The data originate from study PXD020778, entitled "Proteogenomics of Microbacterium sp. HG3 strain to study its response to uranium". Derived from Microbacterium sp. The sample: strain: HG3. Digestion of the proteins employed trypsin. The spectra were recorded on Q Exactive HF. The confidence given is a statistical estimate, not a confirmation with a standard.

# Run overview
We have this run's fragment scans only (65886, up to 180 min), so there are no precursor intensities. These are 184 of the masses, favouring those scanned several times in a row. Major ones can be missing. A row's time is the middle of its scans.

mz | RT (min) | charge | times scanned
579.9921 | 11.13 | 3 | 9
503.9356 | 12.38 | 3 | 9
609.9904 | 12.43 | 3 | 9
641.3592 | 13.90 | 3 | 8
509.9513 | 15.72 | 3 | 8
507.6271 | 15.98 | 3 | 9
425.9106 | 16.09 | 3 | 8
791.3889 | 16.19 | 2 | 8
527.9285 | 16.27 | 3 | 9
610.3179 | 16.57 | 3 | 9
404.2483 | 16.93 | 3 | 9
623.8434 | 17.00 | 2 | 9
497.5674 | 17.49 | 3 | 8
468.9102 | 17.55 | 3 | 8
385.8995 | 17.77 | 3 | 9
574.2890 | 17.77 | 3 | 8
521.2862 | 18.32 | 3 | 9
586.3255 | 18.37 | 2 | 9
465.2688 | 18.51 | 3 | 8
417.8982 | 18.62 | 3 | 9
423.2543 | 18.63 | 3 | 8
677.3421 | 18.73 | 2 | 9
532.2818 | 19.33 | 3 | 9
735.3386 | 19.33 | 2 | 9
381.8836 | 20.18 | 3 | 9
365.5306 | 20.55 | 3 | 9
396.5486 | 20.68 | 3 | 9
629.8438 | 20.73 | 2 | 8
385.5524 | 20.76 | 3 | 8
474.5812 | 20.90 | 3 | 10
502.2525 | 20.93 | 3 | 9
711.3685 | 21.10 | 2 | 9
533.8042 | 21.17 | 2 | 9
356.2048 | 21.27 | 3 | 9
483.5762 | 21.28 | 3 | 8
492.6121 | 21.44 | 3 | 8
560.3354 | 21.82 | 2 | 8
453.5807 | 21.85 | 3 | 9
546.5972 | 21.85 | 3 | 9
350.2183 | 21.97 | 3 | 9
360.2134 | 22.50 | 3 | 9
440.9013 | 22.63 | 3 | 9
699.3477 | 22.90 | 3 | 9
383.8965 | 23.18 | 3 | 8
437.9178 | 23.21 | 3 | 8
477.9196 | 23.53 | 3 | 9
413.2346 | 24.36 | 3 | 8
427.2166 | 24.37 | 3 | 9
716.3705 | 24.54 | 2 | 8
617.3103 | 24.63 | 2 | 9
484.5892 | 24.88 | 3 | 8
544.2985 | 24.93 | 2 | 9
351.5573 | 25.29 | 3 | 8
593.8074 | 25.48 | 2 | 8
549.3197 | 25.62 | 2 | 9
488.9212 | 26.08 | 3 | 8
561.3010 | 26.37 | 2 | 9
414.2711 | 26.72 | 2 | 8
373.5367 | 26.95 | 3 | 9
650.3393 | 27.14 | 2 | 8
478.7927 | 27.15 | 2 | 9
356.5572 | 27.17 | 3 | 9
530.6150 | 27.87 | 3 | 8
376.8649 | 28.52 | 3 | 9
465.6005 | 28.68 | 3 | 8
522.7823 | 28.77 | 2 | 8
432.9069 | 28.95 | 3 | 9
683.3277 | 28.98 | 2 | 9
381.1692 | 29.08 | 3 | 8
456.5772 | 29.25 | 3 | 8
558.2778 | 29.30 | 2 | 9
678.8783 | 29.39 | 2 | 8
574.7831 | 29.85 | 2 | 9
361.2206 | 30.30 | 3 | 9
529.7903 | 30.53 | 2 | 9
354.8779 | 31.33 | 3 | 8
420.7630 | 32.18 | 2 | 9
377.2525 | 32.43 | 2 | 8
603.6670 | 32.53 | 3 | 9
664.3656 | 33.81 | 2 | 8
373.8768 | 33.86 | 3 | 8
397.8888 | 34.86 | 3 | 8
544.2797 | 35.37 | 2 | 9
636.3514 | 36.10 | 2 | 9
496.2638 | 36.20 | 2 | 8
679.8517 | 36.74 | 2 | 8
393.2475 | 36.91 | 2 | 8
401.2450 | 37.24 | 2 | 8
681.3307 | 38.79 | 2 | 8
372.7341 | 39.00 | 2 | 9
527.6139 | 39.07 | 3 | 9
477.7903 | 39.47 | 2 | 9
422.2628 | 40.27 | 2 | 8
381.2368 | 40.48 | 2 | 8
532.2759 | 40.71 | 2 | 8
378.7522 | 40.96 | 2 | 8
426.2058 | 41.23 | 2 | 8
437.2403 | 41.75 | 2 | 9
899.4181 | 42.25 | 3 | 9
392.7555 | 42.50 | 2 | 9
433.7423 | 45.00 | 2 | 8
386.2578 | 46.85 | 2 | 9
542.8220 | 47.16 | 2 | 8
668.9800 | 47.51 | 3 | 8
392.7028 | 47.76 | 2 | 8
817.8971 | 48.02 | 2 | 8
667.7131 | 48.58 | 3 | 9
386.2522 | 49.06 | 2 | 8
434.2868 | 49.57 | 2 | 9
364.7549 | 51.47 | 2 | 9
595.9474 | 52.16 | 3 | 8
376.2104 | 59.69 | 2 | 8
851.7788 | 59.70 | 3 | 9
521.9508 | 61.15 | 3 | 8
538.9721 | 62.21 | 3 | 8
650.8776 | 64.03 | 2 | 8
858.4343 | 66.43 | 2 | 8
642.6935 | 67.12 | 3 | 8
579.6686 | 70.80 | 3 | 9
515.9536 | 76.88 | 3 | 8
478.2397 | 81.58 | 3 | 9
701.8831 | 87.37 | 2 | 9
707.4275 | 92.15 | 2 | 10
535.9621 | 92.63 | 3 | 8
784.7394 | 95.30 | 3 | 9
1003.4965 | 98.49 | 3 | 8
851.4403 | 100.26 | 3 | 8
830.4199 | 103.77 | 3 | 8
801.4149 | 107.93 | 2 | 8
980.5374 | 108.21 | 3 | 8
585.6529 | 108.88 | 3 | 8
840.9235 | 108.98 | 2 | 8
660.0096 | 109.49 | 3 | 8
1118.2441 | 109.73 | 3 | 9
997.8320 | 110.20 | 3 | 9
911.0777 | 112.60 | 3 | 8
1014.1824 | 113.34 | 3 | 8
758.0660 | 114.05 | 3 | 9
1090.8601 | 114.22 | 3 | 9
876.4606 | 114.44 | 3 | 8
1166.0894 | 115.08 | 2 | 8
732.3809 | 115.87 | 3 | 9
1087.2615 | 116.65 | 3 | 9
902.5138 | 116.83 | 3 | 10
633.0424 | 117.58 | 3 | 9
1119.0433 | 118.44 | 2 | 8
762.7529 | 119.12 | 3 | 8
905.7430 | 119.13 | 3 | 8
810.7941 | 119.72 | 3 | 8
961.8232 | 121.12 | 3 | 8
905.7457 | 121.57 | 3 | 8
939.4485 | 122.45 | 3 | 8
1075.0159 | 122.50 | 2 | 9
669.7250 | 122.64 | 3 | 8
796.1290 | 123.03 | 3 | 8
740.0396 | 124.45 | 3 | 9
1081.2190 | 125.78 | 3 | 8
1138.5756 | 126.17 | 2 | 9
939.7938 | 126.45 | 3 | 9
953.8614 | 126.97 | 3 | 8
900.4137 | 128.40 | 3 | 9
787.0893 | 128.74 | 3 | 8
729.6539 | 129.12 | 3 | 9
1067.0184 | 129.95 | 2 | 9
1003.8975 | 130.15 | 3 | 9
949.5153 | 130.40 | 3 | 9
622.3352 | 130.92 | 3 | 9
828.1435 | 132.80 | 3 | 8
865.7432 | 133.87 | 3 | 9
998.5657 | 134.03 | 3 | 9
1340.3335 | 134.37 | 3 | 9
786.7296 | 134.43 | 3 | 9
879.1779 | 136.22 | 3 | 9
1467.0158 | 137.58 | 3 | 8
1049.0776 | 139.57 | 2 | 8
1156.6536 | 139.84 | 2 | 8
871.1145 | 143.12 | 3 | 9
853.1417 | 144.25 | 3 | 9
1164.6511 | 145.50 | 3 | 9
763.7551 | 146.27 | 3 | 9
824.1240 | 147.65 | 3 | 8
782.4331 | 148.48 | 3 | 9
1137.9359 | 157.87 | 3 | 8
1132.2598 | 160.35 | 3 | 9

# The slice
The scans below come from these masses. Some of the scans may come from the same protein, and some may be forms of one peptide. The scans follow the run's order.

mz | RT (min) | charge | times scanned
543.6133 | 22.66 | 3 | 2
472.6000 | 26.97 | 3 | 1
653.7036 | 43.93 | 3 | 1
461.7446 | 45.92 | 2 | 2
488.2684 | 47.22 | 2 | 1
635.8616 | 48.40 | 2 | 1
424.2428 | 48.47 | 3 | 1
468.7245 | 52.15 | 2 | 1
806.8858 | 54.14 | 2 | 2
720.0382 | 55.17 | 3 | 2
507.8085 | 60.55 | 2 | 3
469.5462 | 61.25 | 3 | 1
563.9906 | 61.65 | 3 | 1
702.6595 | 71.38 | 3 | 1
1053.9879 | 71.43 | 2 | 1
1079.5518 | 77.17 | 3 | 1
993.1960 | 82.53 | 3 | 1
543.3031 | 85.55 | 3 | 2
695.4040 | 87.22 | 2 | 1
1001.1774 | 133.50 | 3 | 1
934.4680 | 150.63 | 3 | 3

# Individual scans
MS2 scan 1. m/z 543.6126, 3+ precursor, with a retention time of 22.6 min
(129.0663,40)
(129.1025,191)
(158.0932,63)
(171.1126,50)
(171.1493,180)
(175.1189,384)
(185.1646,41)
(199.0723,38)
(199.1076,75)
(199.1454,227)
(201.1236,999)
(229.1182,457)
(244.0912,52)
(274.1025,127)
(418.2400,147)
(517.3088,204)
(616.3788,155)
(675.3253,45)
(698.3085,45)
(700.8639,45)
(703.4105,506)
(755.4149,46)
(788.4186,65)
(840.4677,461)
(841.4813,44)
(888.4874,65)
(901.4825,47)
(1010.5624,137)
Labelled peaks:
* 175.1189 = y1 +R
* 517.3088 = y5
* 616.3788 = y6 +V
* 703.4105 = y7 +S
* 840.4677 = y8 +H
* 700.8639 = y14(2+)
* 229.1182 = b2 +VE
* 158.0932 = y1-NH3
* 201.1236 = a2
* 171.1126 = int. GL
* 274.1025 = int. SEG
First choice: VESSSEGLHSVSVGVR
Assignment confidence: 90%
Source protein: HTH cro/C1-type domain-containing protein (MLI01_04150, A0A4Y4B4X3, Microbacterium maritypicum)

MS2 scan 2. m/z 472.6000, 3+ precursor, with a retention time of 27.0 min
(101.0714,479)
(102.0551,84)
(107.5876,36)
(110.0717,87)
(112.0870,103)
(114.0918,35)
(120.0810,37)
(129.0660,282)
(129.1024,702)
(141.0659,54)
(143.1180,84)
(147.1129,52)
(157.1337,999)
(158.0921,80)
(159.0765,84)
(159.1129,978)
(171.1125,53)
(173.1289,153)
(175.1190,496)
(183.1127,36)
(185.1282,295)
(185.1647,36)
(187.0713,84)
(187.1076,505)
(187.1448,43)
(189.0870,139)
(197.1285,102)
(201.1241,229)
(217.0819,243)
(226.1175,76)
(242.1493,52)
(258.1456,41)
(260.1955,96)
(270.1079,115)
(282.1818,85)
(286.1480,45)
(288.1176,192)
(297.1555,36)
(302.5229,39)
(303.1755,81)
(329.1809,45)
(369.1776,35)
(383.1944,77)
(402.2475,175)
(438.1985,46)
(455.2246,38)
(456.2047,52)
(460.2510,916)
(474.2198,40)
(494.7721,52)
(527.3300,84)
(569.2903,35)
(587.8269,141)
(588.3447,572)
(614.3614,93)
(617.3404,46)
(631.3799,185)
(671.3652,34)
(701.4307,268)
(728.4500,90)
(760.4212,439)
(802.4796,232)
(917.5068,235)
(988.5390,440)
Labelled peaks:
* 175.1190 = y1 +R
* 460.2510 = y4 +PTS
* 588.3447 = y5 +K
* 701.4307 = y6 +I
* 802.4796 = y7 +T
* 917.5068 = y8 +D
* 988.5390 = y9 +A
* 494.7721 = y9(2+)
* 587.8269 = y11(2+) +SV
* 129.0660 = b2 +GA
* 242.1493 = b3 +I
* 329.1809 = b4 +S
* 158.0921 = y1-NH3
* 671.3652 = y13-NH3(2+)
* 101.0714 = a2
* 258.1456 = int. SVA
* 270.1079 = int. ADT-H2O
* 288.1176 = int. ADT
* 112.0870 = imm(R-NH3)
First choice: GAISVADTIKPTSR
Assignment confidence: 99%
Source protein: Cation-transporting P-type ATPase B (F6W70_17550, A0AAD3X007, Microbacterium maritypicum)

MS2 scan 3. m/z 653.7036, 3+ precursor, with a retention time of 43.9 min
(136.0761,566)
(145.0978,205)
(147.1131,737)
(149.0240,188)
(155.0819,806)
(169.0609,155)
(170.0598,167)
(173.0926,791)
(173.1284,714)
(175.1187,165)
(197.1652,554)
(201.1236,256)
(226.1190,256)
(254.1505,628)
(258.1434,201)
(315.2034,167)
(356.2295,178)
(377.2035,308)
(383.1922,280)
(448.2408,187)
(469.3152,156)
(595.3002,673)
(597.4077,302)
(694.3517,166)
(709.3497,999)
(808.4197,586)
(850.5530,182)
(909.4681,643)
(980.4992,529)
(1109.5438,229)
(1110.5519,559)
Labelled peaks:
* 147.1131 = y1 +K
* 377.2035 = y3 +TE
* 448.2408 = y4 +A
* 709.3497 = y6 +NF
* 808.4197 = y7 +V
* 909.4681 = y8 +T
* 980.4992 = y9 +A
* 1109.5438 = y10 +E
* 356.2295 = b3 +KLN
* 597.4077 = b5 +KL
* 850.5530 = b8 +PGV
* 258.1434 = y2-H2O
* 145.0978 = int. AT-CO
* 155.0819 = int. PG
* 173.0926 = int. AT
* 173.1284 = int. TV-CO
* 201.1236 = int. TV
* 254.1505 = int. PGV
* 383.1922 = int. PGVE
* 469.3152 = int. LNKL
First choice: KLNKLPGVEATVNFATEK
Assignment confidence: 98%
Source protein: Cation-transporting P-type ATPase B (F6W70_17550, A0AAD3X007, Microbacterium maritypicum)

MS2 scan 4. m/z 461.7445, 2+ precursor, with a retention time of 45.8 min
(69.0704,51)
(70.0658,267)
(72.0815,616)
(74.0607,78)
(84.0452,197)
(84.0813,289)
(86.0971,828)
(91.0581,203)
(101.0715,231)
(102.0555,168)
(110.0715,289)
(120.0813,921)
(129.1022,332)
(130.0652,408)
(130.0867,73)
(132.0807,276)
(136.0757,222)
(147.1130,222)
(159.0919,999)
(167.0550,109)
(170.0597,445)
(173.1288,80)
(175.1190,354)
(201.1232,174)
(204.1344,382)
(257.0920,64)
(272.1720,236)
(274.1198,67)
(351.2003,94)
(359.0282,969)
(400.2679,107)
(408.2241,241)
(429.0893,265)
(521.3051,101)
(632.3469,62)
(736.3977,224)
Labelled peaks:
* 147.1130 = y1 +K
* 204.1344 = y2 +G
* 351.2003 = y3 +F
* 408.2241 = y4 +G
* 521.3051 = y5 +L
* 736.3977 = y7 +SQ
* 274.1198 = b2 +WS
* 129.1022 = y1-H2O
* 130.0867 = y1-NH3
* 632.3469 = y6-NH3
* 84.0452 = imm(Q-NH3)
* 84.0813 = imm(K-NH3)
* 86.0971 = imm(L/I)
* 101.0715 = imm(Q)
* 120.0813 = imm(F)
* 159.0919 = imm(W)
First choice: WSQLGFGK
Assignment confidence: 99%
Source protein: Iron uptake transporter deferrochelatase/peroxidase subunit (efeB, A0ACD4B1V6, Microbacterium maritypicum)

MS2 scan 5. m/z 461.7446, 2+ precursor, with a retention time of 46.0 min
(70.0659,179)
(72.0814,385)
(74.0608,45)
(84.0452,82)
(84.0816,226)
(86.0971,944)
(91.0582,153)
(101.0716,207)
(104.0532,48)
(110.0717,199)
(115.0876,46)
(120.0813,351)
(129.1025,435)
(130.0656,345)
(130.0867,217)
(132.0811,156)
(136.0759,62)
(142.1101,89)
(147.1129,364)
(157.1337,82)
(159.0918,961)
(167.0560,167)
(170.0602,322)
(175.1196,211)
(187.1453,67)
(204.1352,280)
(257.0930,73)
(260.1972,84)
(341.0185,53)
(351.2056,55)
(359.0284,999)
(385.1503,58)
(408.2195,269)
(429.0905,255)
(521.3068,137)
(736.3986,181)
The same precursor as scan 4 and at about the same time. The peaks in common include scan 4's y1, y2, y3, y4, y5 and y7.
Labelled peaks:
* 147.1129 = y1 +K
* 204.1352 = y2 +G
* 351.2056 = y3 +F
* 408.2195 = y4 +G
* 521.3068 = y5 +L
* 736.3986 = y7 +SQ
* 129.1025 = y1-H2O
* 130.0867 = y1-NH3
* 385.1503 = b3-NH3
* 84.0452 = imm(Q-NH3)
* 84.0816 = imm(K-NH3)
* 86.0971 = imm(L/I)
* 101.0716 = imm(Q)
* 120.0813 = imm(F)
* 159.0918 = imm(W)
First choice: WSQLGFGK
Assignment confidence: 99%
Source protein: Iron uptake transporter deferrochelatase/peroxidase subunit (efeB, A0ACD4B1V6, Microbacterium maritypicum)

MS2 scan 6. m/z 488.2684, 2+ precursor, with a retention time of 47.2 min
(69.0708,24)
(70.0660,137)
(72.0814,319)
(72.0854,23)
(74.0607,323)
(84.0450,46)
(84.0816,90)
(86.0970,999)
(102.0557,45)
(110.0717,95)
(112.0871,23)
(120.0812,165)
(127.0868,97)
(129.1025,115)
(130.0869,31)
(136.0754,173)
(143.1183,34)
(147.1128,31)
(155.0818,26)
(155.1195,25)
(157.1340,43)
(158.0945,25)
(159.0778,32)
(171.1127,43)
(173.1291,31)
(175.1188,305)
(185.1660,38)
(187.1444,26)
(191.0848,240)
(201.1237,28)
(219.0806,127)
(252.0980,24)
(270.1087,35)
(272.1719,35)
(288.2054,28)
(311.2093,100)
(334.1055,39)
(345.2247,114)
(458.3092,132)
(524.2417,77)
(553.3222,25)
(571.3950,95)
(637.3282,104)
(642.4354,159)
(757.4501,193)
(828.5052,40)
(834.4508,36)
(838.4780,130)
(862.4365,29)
Labelled peaks:
* 175.1188 = y1 +R
* 288.2054 = y2 +I
* 345.2247 = y3 +G
* 458.3092 = y4 +L
* 571.3950 = y5 +L
* 642.4354 = y6 +A
* 757.4501 = y7 +D
* 828.5052 = y8 +A
* 219.0806 = b2 +M[+15.9949]A
* 334.1055 = b3 +D
* 158.0945 = y1-NH3
* 155.0818 = b2-CH4SO
* 270.1087 = b3-CH4SO
* 191.0848 = a2
* 143.1183 = int. LG-CO
* 171.1127 = int. LG
* 86.0970 = imm(L/I)
* 112.0871 = imm(R-NH3)
First choice: M[+15.9949]ADALLGIR
Assignment confidence: 98%
Source protein: Prephenate dehydratase (pheA, A0ACD4B4W1, Microbacterium maritypicum)

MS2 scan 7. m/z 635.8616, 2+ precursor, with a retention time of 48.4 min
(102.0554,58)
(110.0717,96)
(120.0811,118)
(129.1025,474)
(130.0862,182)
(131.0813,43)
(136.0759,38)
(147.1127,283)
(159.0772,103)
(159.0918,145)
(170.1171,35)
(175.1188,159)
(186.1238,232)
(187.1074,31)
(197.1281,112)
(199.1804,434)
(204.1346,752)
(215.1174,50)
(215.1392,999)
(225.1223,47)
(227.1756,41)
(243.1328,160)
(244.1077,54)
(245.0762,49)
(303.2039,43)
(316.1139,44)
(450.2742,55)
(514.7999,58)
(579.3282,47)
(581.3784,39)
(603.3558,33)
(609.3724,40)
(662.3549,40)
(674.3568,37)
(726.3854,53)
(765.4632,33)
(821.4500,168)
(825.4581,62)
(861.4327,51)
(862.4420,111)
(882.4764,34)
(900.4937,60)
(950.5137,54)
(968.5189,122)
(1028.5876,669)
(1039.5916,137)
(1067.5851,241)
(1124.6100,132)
Labelled peaks:
* 147.1127 = y1 +K
* 204.1346 = y2 +G
* 303.2039 = y3 +V
* 450.2742 = y4 +F
* 662.3549 = y6 +PD
* 1028.5876 = y9 +PIR
* 514.7999 = y9(2+)
* 243.1328 = b2 +EL
* 609.3724 = b5 +PIR
* 821.4500 = b7 +PD
* 968.5189 = b8 +F
* 1067.5851 = b9 +V
* 1124.6100 = b10 +G
* 129.1025 = y1-H2O
* 130.0862 = y1-NH3
* 186.1238 = y2-H2O
* 187.1074 = y2-NH3
* 225.1223 = b2-H2O
* 950.5137 = b8-H2O
* 102.0554 = a1
* 215.1392 = a2
* 581.3784 = a5
* 1039.5916 = a9
* 579.3282 = int. PIRPD
* 120.0811 = imm(F)
First choice: ELPIRPDFVGK
Assignment confidence: 99%
Source protein: Bifunctional protein PyrR (pyrR, A0A2T7WCC4, Microbacterium testaceum)

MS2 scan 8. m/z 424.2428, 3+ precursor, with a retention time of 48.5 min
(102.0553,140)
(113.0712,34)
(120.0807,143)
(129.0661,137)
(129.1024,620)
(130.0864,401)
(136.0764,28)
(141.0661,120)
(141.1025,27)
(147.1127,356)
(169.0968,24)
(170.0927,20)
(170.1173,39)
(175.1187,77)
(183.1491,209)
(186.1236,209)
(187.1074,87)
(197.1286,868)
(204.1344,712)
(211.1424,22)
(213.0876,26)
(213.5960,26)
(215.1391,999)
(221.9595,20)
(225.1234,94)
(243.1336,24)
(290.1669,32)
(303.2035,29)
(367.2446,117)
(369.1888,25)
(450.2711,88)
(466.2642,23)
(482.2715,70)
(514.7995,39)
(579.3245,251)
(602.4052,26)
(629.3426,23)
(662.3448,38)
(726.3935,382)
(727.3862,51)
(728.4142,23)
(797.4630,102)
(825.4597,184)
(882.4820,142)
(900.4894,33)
The same neutral mass as scan 7, at another charge and at about the same time. Shared peaks include scan 7's b2, y1, y2, y3, y4, y6 and y9(2+).
Labelled peaks:
* 147.1127 = y1 +K
* 204.1344 = y2 +G
* 303.2035 = y3 +V
* 450.2711 = y4 +F
* 662.3448 = y6 +PD
* 514.7995 = y9(2+) +PIR
* 243.1336 = b2 +EL
* 129.1024 = y1-H2O
* 130.0864 = y1-NH3
* 186.1236 = y2-H2O
* 187.1074 = y2-NH3
* 225.1234 = b2-H2O
* 102.0553 = a1
* 215.1391 = a2
* 183.1491 = int. LP-CO
* 211.1424 = int. LP
* 213.0876 = int. PD
* 367.2446 = int. PIR
* 369.1888 = int. RPD
* 482.2715 = int. IRPD
* 579.3245 = int. PIRPD
* 726.3935 = int. PIRPDF
* 120.0807 = imm(F)
First choice: ELPIRPDFVGK
Assignment confidence: 99%
Source protein: Bifunctional protein PyrR (pyrR, A0A2T7WCC4, Microbacterium testaceum)

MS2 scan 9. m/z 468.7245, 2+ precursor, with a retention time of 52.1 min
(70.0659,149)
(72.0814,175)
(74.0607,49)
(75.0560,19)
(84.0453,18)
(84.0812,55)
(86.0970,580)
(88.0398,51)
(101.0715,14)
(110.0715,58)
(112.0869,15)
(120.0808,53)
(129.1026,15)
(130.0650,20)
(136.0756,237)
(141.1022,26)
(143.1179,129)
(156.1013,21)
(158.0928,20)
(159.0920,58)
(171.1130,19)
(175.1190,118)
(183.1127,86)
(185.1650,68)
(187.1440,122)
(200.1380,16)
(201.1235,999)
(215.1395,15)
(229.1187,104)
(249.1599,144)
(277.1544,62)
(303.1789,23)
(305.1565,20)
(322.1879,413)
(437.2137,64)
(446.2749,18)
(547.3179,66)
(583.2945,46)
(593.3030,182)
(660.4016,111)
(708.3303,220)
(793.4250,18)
Labelled peaks:
* 175.1190 = y1 +R
* 322.1879 = y2 +F
* 437.2137 = y3 +D
* 593.3030 = y5 +GV
* 708.3303 = y6 +D
* 229.1187 = b2 +DL
* 158.0928 = y1-NH3
* 88.0398 = a1
* 201.1235 = a2
* 72.0814 = imm(V)
* 86.0970 = imm(L/I)
* 112.0869 = imm(R-NH3)
* 120.0808 = imm(F)
First choice: DLDGVDFR
Assignment confidence: 99%

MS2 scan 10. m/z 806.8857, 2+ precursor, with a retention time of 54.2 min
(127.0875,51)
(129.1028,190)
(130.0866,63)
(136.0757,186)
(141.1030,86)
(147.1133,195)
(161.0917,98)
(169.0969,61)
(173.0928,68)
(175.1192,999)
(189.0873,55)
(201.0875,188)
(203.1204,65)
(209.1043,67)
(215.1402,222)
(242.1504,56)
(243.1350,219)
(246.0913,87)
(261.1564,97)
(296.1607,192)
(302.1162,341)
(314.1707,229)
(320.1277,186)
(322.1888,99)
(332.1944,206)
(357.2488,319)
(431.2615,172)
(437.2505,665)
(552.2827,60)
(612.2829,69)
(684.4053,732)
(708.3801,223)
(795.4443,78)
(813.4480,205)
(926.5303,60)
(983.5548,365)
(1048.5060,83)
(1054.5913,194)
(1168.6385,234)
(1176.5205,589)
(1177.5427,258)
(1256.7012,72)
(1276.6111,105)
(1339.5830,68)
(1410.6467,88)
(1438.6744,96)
Labelled peaks:
* 175.1192 = y1 +R
* 437.2505 = y3 +YV
* 552.2827 = y4 +D
* 708.3801 = y5 +R
* 189.0873 = b2 +TS
* 320.1277 = b3 +M
* 1176.5205 = b10
* 1339.5830 = b11 +Y
* 1048.5060 = y8-NH3
* 1177.5427 = y9-NH3
* 1276.6111 = y10-NH3
* 302.1162 = b3-H2O
* 161.0917 = a2
* 215.1402 = int. EL-CO
* 243.1350 = int. EL
* 136.0757 = imm(Y)
First choice: TSMVEELDRDYVR
Assignment confidence: 99%
Source protein: ABC transporter permease (MLI01_02750, A0A4Y4B4H9, Microbacterium maritypicum)

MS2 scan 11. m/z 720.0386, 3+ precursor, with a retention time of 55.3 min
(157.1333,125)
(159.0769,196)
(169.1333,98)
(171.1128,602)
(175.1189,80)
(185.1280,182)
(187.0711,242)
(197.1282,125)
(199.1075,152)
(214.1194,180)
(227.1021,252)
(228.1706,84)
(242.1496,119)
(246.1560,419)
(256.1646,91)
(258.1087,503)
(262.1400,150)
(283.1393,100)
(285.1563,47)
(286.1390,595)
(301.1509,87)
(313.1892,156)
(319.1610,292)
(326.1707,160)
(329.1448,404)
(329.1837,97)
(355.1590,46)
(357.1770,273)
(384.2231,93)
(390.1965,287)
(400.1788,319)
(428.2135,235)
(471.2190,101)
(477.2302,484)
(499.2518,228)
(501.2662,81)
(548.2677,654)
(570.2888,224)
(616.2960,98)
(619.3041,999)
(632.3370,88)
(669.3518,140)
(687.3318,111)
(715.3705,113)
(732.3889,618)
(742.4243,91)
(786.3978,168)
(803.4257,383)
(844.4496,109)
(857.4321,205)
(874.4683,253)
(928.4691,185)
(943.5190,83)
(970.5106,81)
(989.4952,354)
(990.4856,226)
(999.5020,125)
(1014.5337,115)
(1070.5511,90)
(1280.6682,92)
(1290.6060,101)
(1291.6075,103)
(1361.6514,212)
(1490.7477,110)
Labelled peaks:
* 262.1400 = y2 +DK
* 319.1610 = y3 +G
* 390.1965 = y4 +A
* 477.2302 = y5 +S
* 548.2677 = y6 +A
* 619.3041 = y7 +A
* 732.3889 = y8 +L
* 803.4257 = y9 +A
* 874.4683 = y10 +A
* 989.4952 = y11 +D
* 1290.6060 = y14 +DSV
* 1361.6514 = y15 +A
* 171.1128 = b2 +VA
* 286.1390 = b3 +D
* 357.1770 = b4 +A
* 428.2135 = b5 +A
* 499.2518 = b6 +A
* 570.2888 = b7 +A
* 669.3518 = b8 +V
* 1070.5511 = b12
* 301.1509 = y3-H2O
* 786.3978 = y9-NH3
* 857.4321 = y10-NH3
* 928.4691 = y21-NH3(2+)
* 329.1837 = a4
* 157.1333 = int. AL-CO
* 159.0769 = int. AS
* 185.1280 = int. AL
* 187.0711 = int. AD
* 214.1194 = int. AAA
* 228.1706 = int. VK
* 242.1496 = int. AAV
* 256.1646 = int. AAL
* 258.1087 = int. ADA
* 285.1563 = int. AAAA
* 313.1892 = int. AAAV
* 329.1448 = int. ADAA
* 1291.6075 = y14 isotope
First choice: VADAAAAVKADSVDAALAASAGDK
Assignment confidence: 99%

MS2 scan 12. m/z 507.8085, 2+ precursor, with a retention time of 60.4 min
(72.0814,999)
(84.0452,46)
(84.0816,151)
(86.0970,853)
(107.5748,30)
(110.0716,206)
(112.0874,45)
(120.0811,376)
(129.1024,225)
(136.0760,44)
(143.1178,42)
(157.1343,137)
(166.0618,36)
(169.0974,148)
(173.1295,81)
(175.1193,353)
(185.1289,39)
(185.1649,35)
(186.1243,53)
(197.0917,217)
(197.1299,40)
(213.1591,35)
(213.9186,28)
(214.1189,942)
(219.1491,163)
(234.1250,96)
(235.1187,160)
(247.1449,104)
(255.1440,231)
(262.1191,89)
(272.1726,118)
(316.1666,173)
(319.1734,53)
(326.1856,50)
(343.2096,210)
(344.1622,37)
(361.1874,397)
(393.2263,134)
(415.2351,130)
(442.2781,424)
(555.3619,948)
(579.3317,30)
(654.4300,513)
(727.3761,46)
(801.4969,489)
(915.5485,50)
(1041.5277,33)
Labelled peaks:
* 175.1193 = y1 +R
* 272.1726 = y2 +P
* 343.2096 = y3 +A
* 442.2781 = y4 +V
* 555.3619 = y5 +L
* 654.4300 = y6 +V
* 801.4969 = y7 +F
* 915.5485 = y8 +N
* 214.1189 = b2 +VN
* 361.1874 = b3 +F
* 255.1440 = y2-NH3
* 326.1856 = y3-NH3
* 197.0917 = b2-NH3
* 344.1622 = b3-NH3
* 186.1243 = a2
* 169.0974 = int. AP
* 185.1649 = int. VL-CO
* 213.1591 = int. VL
* 219.1491 = int. FV-CO
* 234.1250 = int. NF-CO
* 247.1449 = int. FV
* 262.1191 = int. NF
* 72.0814 = imm(V)
* 86.0970 = imm(L/I)
* 112.0874 = imm(R-NH3)
* 120.0811 = imm(F)
First choice: VNFVLVAPR
Assignment confidence: 99%
Source protein: Prephenate dehydratase (pheA, A0ACD4B4W1, Microbacterium maritypicum)

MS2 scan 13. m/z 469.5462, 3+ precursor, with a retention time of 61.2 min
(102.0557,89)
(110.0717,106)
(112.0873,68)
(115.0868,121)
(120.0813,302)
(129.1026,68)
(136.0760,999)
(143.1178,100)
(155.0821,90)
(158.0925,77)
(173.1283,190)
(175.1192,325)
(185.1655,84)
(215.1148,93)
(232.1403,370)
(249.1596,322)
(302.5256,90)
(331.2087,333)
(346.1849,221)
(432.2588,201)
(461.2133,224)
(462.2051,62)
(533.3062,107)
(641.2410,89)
Labelled peaks:
* 175.1192 = y1 +R
* 232.1403 = y2 +G
* 461.2133 = y4 +ND
* 158.0925 = y1-NH3
* 215.1148 = y2-NH3
* 110.0717 = imm(H)
* 112.0873 = imm(R-NH3)
First choice: TMHGDPHVANDGR
Assignment confidence: 85%

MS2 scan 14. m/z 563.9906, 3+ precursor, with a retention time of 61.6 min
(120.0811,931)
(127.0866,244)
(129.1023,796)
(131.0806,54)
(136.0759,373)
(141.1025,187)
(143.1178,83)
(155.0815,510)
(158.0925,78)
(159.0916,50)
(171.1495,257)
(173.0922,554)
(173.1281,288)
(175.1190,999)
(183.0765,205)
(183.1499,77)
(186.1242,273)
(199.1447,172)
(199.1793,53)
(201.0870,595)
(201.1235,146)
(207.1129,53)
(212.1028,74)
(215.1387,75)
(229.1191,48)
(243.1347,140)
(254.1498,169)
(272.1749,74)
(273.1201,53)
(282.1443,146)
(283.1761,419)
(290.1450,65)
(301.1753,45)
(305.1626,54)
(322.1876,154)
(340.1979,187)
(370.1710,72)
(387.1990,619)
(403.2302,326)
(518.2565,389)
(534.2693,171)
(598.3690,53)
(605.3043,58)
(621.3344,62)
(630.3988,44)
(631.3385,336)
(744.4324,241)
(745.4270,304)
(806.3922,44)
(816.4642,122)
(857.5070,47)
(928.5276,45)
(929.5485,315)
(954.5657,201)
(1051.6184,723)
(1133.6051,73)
Labelled peaks:
* 175.1190 = y1 +R
* 290.1450 = y2 +D
* 403.2302 = y3 +I
* 518.2565 = y4 +D
* 631.3385 = y5 +I
* 744.4324 = y6 +L
* 857.5070 = y7 +I
* 954.5657 = y8 +P
* 1051.6184 = y9 +P
* 745.4270 = y14(2+)
* 201.0870 = b2 +EA
* 158.0925 = y1-NH3
* 273.1201 = y2-NH3
* 183.0765 = b2-H2O
* 282.1443 = b3-H2O
* 621.3344 = b7-H2O
* 928.5276 = b10-H2O
* 173.0922 = a2
* 127.0866 = int. GP-CO
* 155.0815 = int. GP
* 186.1242 = int. GK
* 201.1235 = int. ID-CO
* 212.1028 = int. GPG
* 229.1191 = int. ID
* 254.1498 = int. VGP
* 283.1761 = int. PGK
* 340.1979 = int. GPGK
First choice: EAVGPGKPPILIDIDR
Assignment confidence: 99%
Source protein: ROK family transcriptional regulator (PWF71_04870, A0AAJ6AQM3, Microbacterium maritypicum)

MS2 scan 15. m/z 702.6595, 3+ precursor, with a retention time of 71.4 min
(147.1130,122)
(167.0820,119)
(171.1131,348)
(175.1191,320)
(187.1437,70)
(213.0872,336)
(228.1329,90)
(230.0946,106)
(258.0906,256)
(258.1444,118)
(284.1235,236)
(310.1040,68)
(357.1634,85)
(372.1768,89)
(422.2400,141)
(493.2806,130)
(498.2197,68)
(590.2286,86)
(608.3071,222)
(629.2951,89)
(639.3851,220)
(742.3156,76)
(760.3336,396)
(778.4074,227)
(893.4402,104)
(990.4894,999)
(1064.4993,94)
Labelled peaks:
* 147.1130 = y1 +K
* 422.2400 = y3 +FQ
* 493.2806 = y4 +A
* 608.3071 = y5 +D
* 778.4074 = y7 +AV
* 893.4402 = y8 +D
* 990.4894 = y9 +P
* 171.1131 = b2 +AV
* 258.1444 = b3 +S
* 629.2951 = b7
* 760.3336 = b8 +M
* 742.3156 = b8-H2O
* 213.0872 = int. PD
* 230.0946 = int. PC[+57.0215]-CO
* 258.0906 = int. PC[+57.0215]
* 284.1235 = int. PDA
* 498.2197 = int. PDAVD
First choice: AVSEGANMPC[+57.0215]VPDAVDAFQK
Assignment confidence: 99%

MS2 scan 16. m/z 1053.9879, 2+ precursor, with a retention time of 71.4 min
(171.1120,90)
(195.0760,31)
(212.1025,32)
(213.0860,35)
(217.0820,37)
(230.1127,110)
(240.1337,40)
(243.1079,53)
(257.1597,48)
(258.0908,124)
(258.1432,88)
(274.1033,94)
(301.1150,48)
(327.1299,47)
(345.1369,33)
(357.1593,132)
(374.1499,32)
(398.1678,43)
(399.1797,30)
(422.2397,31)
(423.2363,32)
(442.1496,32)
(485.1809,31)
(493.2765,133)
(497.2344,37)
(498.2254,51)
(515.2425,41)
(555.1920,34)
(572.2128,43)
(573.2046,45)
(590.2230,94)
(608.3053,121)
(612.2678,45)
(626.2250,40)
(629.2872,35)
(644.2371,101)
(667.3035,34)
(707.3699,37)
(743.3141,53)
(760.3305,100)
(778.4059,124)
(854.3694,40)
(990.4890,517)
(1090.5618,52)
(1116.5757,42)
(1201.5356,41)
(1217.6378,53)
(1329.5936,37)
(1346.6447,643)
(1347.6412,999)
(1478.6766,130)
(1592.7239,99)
Labelled peaks:
* 422.2397 = y3 +FQK
* 493.2765 = y4 +A
* 608.3053 = y5 +D
* 707.3699 = y6 +V
* 778.4059 = y7 +A
* 990.4890 = y9 +PD
* 1346.6447 = y12 +PC[+57.0215]V
* 171.1120 = b2 +AV
* 258.1432 = b3 +S
* 515.2425 = b6 +EGA
* 629.2872 = b7 +N
* 760.3305 = b8 +M
* 257.1597 = y2-H2O
* 1329.5936 = y12-NH3
* 240.1337 = b3-H2O
* 497.2344 = b6-H2O
* 612.2678 = b7-NH3
* 743.3141 = b8-NH3
* 213.0860 = int. PD
* 217.0820 = int. SE
* 243.1079 = int. GAN
* 258.0908 = int. PC[+57.0215]
* 274.1033 = int. SEG
* 345.1369 = int. SEGA
* 357.1593 = int. PC[+57.0215]V
* 374.1499 = int. GANM
* 1347.6412 = y12 isotope
First choice: AVSEGANMPC[+57.0215]VPDAVDAFQK as its M+1 isotope
Assignment confidence: 99%

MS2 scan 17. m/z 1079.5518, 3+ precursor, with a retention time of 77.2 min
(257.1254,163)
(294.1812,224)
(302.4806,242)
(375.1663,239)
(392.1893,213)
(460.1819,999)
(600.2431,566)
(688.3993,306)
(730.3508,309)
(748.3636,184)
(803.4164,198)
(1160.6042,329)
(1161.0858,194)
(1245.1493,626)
Labelled peaks:
* 688.3993 = y6
* 803.4164 = y7 +D
* 1160.6042 = y21(2+)
* 257.1254 = b3 +QAG
* 748.3636 = b8
* 460.1819 = b5-NH3
* 730.3508 = b8-H2O
* 294.1812 = int. PPV
First choice: QAGYGASLPAPPVPDTAEQTIPRDDELASLR as its M+1 isotope
Assignment confidence: 45%
Other contenders: QAGYGASLPAPPVPDTAEQ[+0.9840]TIPRDDELASLR (confidence 15%)
Source protein: Cation-transporting P-type ATPase B (F6W70_17550, A0AAD3X007, Microbacterium maritypicum), if the peptide is right

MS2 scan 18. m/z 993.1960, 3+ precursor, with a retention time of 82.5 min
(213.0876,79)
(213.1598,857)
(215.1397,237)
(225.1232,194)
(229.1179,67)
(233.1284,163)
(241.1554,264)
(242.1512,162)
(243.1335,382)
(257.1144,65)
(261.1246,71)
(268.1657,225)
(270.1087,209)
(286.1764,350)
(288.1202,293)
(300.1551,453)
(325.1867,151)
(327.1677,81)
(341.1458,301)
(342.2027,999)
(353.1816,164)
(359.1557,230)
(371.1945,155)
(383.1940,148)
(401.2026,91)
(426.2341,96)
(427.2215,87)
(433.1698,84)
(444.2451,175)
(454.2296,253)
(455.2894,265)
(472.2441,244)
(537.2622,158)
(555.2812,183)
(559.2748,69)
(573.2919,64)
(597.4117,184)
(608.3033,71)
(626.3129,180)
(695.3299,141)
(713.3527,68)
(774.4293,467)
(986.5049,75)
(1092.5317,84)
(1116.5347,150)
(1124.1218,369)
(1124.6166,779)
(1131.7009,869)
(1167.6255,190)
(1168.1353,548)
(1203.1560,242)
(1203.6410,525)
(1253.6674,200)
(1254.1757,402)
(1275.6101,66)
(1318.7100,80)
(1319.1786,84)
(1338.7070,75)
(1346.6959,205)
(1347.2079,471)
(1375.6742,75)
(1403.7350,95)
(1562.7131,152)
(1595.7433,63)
Labelled peaks:
* 597.4117 = y5
* 1131.7009 = y10
* 1124.1218 = y20(2+)
* 1167.6255 = y21(2+) +S
* 1203.1560 = y22(2+) +A
* 1253.6674 = y23(2+) +T
* 1346.6959 = y25(2+) +GE
* 286.1764 = b3 +TAL
* 472.2441 = b5 +GE
* 573.2919 = b6 +T
* 268.1657 = b3-H2O
* 325.1867 = b4-H2O
* 454.2296 = b5-H2O
* 555.2812 = b6-H2O
* 626.3129 = b7-H2O
* 713.3527 = b8-H2O
* 444.2451 = a5
* 242.1512 = int. ALG
* 270.1087 = int. GET-H2O
* 288.1202 = int. GET
* 300.1551 = int. LGE
* 327.1677 = int. ASPA
* 359.1557 = int. GETA
* 371.1945 = int. ALGE
* 401.2026 = int. LGET
* 1124.6166 = y20(2+) isotope
* 1254.1757 = y23(2+) isotope
* 1347.2079 = y25(2+) isotope
First choice: TALGETASPAALEAYREDHGLNLPLLVR
Assignment confidence: 90%
Source protein: ABC transporter permease (MLI01_02750, A0A4Y4B4H9, Microbacterium maritypicum)

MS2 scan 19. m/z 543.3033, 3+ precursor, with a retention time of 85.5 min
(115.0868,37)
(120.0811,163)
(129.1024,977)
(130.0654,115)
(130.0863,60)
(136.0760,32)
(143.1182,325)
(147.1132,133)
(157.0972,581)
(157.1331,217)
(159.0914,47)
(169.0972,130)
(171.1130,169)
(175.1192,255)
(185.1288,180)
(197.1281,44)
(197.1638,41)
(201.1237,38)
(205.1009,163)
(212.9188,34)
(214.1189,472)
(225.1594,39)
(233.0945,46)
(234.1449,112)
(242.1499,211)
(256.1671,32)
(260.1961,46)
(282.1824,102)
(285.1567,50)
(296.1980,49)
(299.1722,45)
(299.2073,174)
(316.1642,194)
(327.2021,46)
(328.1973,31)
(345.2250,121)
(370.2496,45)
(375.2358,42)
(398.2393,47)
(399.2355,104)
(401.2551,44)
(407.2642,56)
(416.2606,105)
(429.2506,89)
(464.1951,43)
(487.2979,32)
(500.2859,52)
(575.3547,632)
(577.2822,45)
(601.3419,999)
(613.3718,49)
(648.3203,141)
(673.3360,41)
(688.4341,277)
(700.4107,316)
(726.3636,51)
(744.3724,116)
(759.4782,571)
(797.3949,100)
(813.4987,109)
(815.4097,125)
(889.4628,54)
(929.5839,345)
Labelled peaks:
* 175.1192 = y1 +R
* 345.2250 = y3 +GI
* 416.2606 = y4 +A
* 487.2979 = y5 +A
* 601.3419 = y7 +GG
* 700.4107 = y8 +V
* 813.4987 = y9 +L
* 233.0945 = b2 +TM
* 673.3360 = b7
* 744.3724 = b8 +A
* 815.4097 = b9 +A
* 328.1973 = y3-NH3
* 399.2355 = y4-NH3
* 726.3636 = b8-H2O
* 797.3949 = b9-H2O
* 205.1009 = a2
* 242.1499 = int. VAA
* 256.1671 = int. AAL
* 285.1567 = int. AAAA
* 299.1722 = int. AQV
First choice: TMAQVAAAALVGGAAGIR
Assignment confidence: 99%
Apparently also in the isolation window: GVGLALPAFIK, 2+, precursor 543.34. Ions: y1 147.1132, b2 157.0972, b3 214.1189, y2 260.1961, b4 327.2021, b5 398.2393, y3 407.2642, y5 575.3547, y7 759.4782, y9 929.5839

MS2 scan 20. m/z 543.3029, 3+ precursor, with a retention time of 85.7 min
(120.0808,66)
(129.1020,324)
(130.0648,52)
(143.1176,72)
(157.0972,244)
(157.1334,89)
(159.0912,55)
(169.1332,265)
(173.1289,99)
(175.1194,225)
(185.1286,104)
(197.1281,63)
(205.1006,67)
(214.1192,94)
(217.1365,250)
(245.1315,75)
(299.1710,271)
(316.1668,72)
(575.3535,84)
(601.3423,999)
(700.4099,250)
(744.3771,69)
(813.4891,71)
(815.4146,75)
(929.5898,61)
Same precursor as scan 19 and at about the same time. Recurring here: that scan's b8, b9, y1, y7, y8 and y9.
Labelled peaks:
* 175.1194 = y1 +R
* 601.3423 = y7
* 700.4099 = y8 +V
* 813.4891 = y9 +L
* 744.3771 = b8
* 815.4146 = b9 +A
* 205.1006 = a2
* 129.1020 = int. VG-CO
* 157.0972 = int. VG
* 157.1334 = int. AL-CO
* 185.1286 = int. AL
* 214.1192 = int. AAA
* 299.1710 = int. AQV
First choice: TMAQVAAAALVGGAAGIR
Assignment confidence: 90%

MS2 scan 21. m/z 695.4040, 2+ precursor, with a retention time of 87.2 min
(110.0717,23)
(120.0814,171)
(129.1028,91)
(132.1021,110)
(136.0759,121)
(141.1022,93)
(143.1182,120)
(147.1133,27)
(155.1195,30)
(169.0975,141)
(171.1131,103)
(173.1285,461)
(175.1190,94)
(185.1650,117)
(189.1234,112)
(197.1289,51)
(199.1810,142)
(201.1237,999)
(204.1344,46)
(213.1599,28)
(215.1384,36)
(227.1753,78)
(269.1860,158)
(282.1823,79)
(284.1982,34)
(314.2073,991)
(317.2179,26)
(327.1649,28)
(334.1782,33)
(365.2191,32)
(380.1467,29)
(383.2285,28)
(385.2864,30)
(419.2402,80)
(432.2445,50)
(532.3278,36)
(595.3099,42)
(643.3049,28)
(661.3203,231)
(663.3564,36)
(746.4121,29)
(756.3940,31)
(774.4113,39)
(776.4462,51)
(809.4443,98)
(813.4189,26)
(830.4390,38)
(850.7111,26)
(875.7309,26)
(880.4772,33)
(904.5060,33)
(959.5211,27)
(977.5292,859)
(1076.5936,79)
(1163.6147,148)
Labelled peaks:
* 147.1133 = y1 +K
* 204.1344 = y2 +G
* 317.2179 = y3 +I
* 432.2445 = y4 +D
* 595.3099 = y5 +Y
* 809.4443 = y7 +LT
* 880.4772 = y8 +A
* 977.5292 = y9 +P
* 1076.5936 = y10 +V
* 201.1237 = b2 +SL
* 314.2073 = b3 +L
* 129.1028 = y1-H2O
* 959.5211 = y9-H2O
* 173.1285 = a2
* 141.1022 = int. PA-CO
* 143.1182 = int. IG-CO
* 169.0975 = int. PA
* 171.1131 = int. IG
* 185.1650 = int. LV-CO
* 197.1289 = int. VP
* 199.1810 = int. LL-CO
* 213.1599 = int. LV
* 215.1384 = int. LT
* 227.1753 = int. LL
* 282.1823 = int. PAL
* 380.1467 = int. TYD
* 383.2285 = int. PALT
* 661.3203 = int. PALTYD
* 136.0759 = imm(Y)
First choice: SLLVPALTYDIGK
Assignment confidence: 99%
Source protein: MMPL family transporter (F6W70_04080, A0AAD3X3F4, Microbacterium maritypicum)

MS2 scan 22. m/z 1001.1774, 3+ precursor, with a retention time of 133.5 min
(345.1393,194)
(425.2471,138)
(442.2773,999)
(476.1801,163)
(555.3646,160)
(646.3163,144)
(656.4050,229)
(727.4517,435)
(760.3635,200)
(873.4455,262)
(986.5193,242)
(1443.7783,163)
Labelled peaks:
* 442.2773 = y4
* 555.3646 = y5 +L
* 656.4050 = y6 +T
* 727.4517 = y7 +A
* 1443.7783 = y14
* 345.1393 = b4
* 476.1801 = b5 +M
* 425.2471 = y4-NH3
First choice: SDAAMIAIENSIEGGVSTTQDALATLPGLR
Assignment confidence: 60%
Source protein: Prephenate dehydratase (pheA, A0ACD4B4W1, Microbacterium maritypicum), if the peptide is right

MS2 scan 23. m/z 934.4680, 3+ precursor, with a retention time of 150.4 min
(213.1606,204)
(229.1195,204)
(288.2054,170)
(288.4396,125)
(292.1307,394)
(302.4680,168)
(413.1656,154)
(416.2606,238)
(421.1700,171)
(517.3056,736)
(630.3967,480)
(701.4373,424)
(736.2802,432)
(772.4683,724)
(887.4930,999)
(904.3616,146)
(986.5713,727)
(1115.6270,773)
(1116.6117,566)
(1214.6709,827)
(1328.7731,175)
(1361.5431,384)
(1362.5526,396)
Labelled peaks:
* 288.2054 = y2 +LR
* 416.2606 = y3 +Q
* 517.3056 = y4 +T
* 630.3967 = y5 +L
* 701.4373 = y6 +A
* 772.4683 = y7 +A
* 887.4930 = y8 +D
* 986.5713 = y9 +V
* 1115.6270 = y10 +E
* 1214.6709 = y11 +V
* 292.1307 = b2 +YQ
* 421.1700 = b3 +E
* 736.2802 = b6 +GEE
* 904.3616 = b8 +PA
* 1361.5431 = b13
* 213.1606 = int. IV
* 229.1195 = int. VE
* 413.1656 = int. GEEP
* 1362.5526 = b13 isotope
First choice: YQEGEEPAEDAAALIVEVDAALTQLR
Assignment confidence: 99%

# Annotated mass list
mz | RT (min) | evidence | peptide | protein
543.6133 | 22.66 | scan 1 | VESSSEGLHSVSVGVR | HTH cro/C1-type domain-containing protein (A0A4Y4B4X3)
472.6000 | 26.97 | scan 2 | GAISVADTIKPTSR | Cation-transporting P-type ATPase B (A0AAD3X007)
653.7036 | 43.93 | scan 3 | KLNKLPGVEATVNFATEK | Cation-transporting P-type ATPase B (A0AAD3X007)
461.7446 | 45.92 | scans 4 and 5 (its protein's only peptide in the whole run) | WSQLGFGK | efeB (rests on one peptide)
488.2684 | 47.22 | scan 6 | M[+15.9949]ADALLGIR | pheA
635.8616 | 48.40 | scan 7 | ELPIRPDFVGK | pyrR
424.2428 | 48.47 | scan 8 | ELPIRPDFVGK | pyrR
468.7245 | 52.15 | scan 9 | DLDGVDFR | -
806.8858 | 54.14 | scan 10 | TSMVEELDRDYVR | ABC transporter permease (A0A4Y4B4H9)
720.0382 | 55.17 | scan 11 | VADAAAAVKADSVDAALAASAGDK | -
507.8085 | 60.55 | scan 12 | VNFVLVAPR | pheA
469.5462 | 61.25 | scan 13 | TMHGDPHVANDGR | -
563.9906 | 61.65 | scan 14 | EAVGPGKPPILIDIDR | ROK family transcriptional regulator (A0AAJ6AQM3)
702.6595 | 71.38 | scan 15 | AVSEGANMPC[+57.0215]VPDAVDAFQK | -
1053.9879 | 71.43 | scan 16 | AVSEGANMPC[+57.0215]VPDAVDAFQK as its M+1 isotope | -
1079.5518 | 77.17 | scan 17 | QAGYGASLPAPPVPDTAEQTIPRDDELASLR as its M+1 isotope (only a guess) | Cation-transporting P-type ATPase B (A0AAD3X007), if the peptide is right
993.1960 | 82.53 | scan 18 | TALGETASPAALEAYREDHGLNLPLLVR | ABC transporter permease (A0A4Y4B4H9)
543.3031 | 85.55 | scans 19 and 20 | TMAQVAAAALVGGAAGIR | -
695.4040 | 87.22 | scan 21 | SLLVPALTYDIGK | MMPL family transporter (A0AAD3X3F4)
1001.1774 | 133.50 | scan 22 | SDAAMIAIENSIEGGVSTTQDALATLPGLR (uncertain) | pheA, if the peptide is right
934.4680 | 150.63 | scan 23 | YQEGEEPAEDAAALIVEVDAALTQLR | -

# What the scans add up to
- Scans 2 and 3: 2 peptides of Cation-transporting P-type ATPase B (F6W70_17550, A0AAD3X007, Microbacterium maritypicum). These scans cover residues 25-42 and 557-570 of its 759 residues. Scan 17 may belong here too.
- Scans 6 and 12: 2 peptides of Prephenate dehydratase (pheA, A0ACD4B4W1, Microbacterium maritypicum). These scans cover residues 88-96 and 257-265 of its 313 residues. Scan 22 may belong here too.
- Scans 10 and 18: 2 peptides of ABC transporter permease (MLI01_02750, A0A4Y4B4H9, Microbacterium maritypicum). These scans cover residues 40-67 and 206-218 of its 318 residues.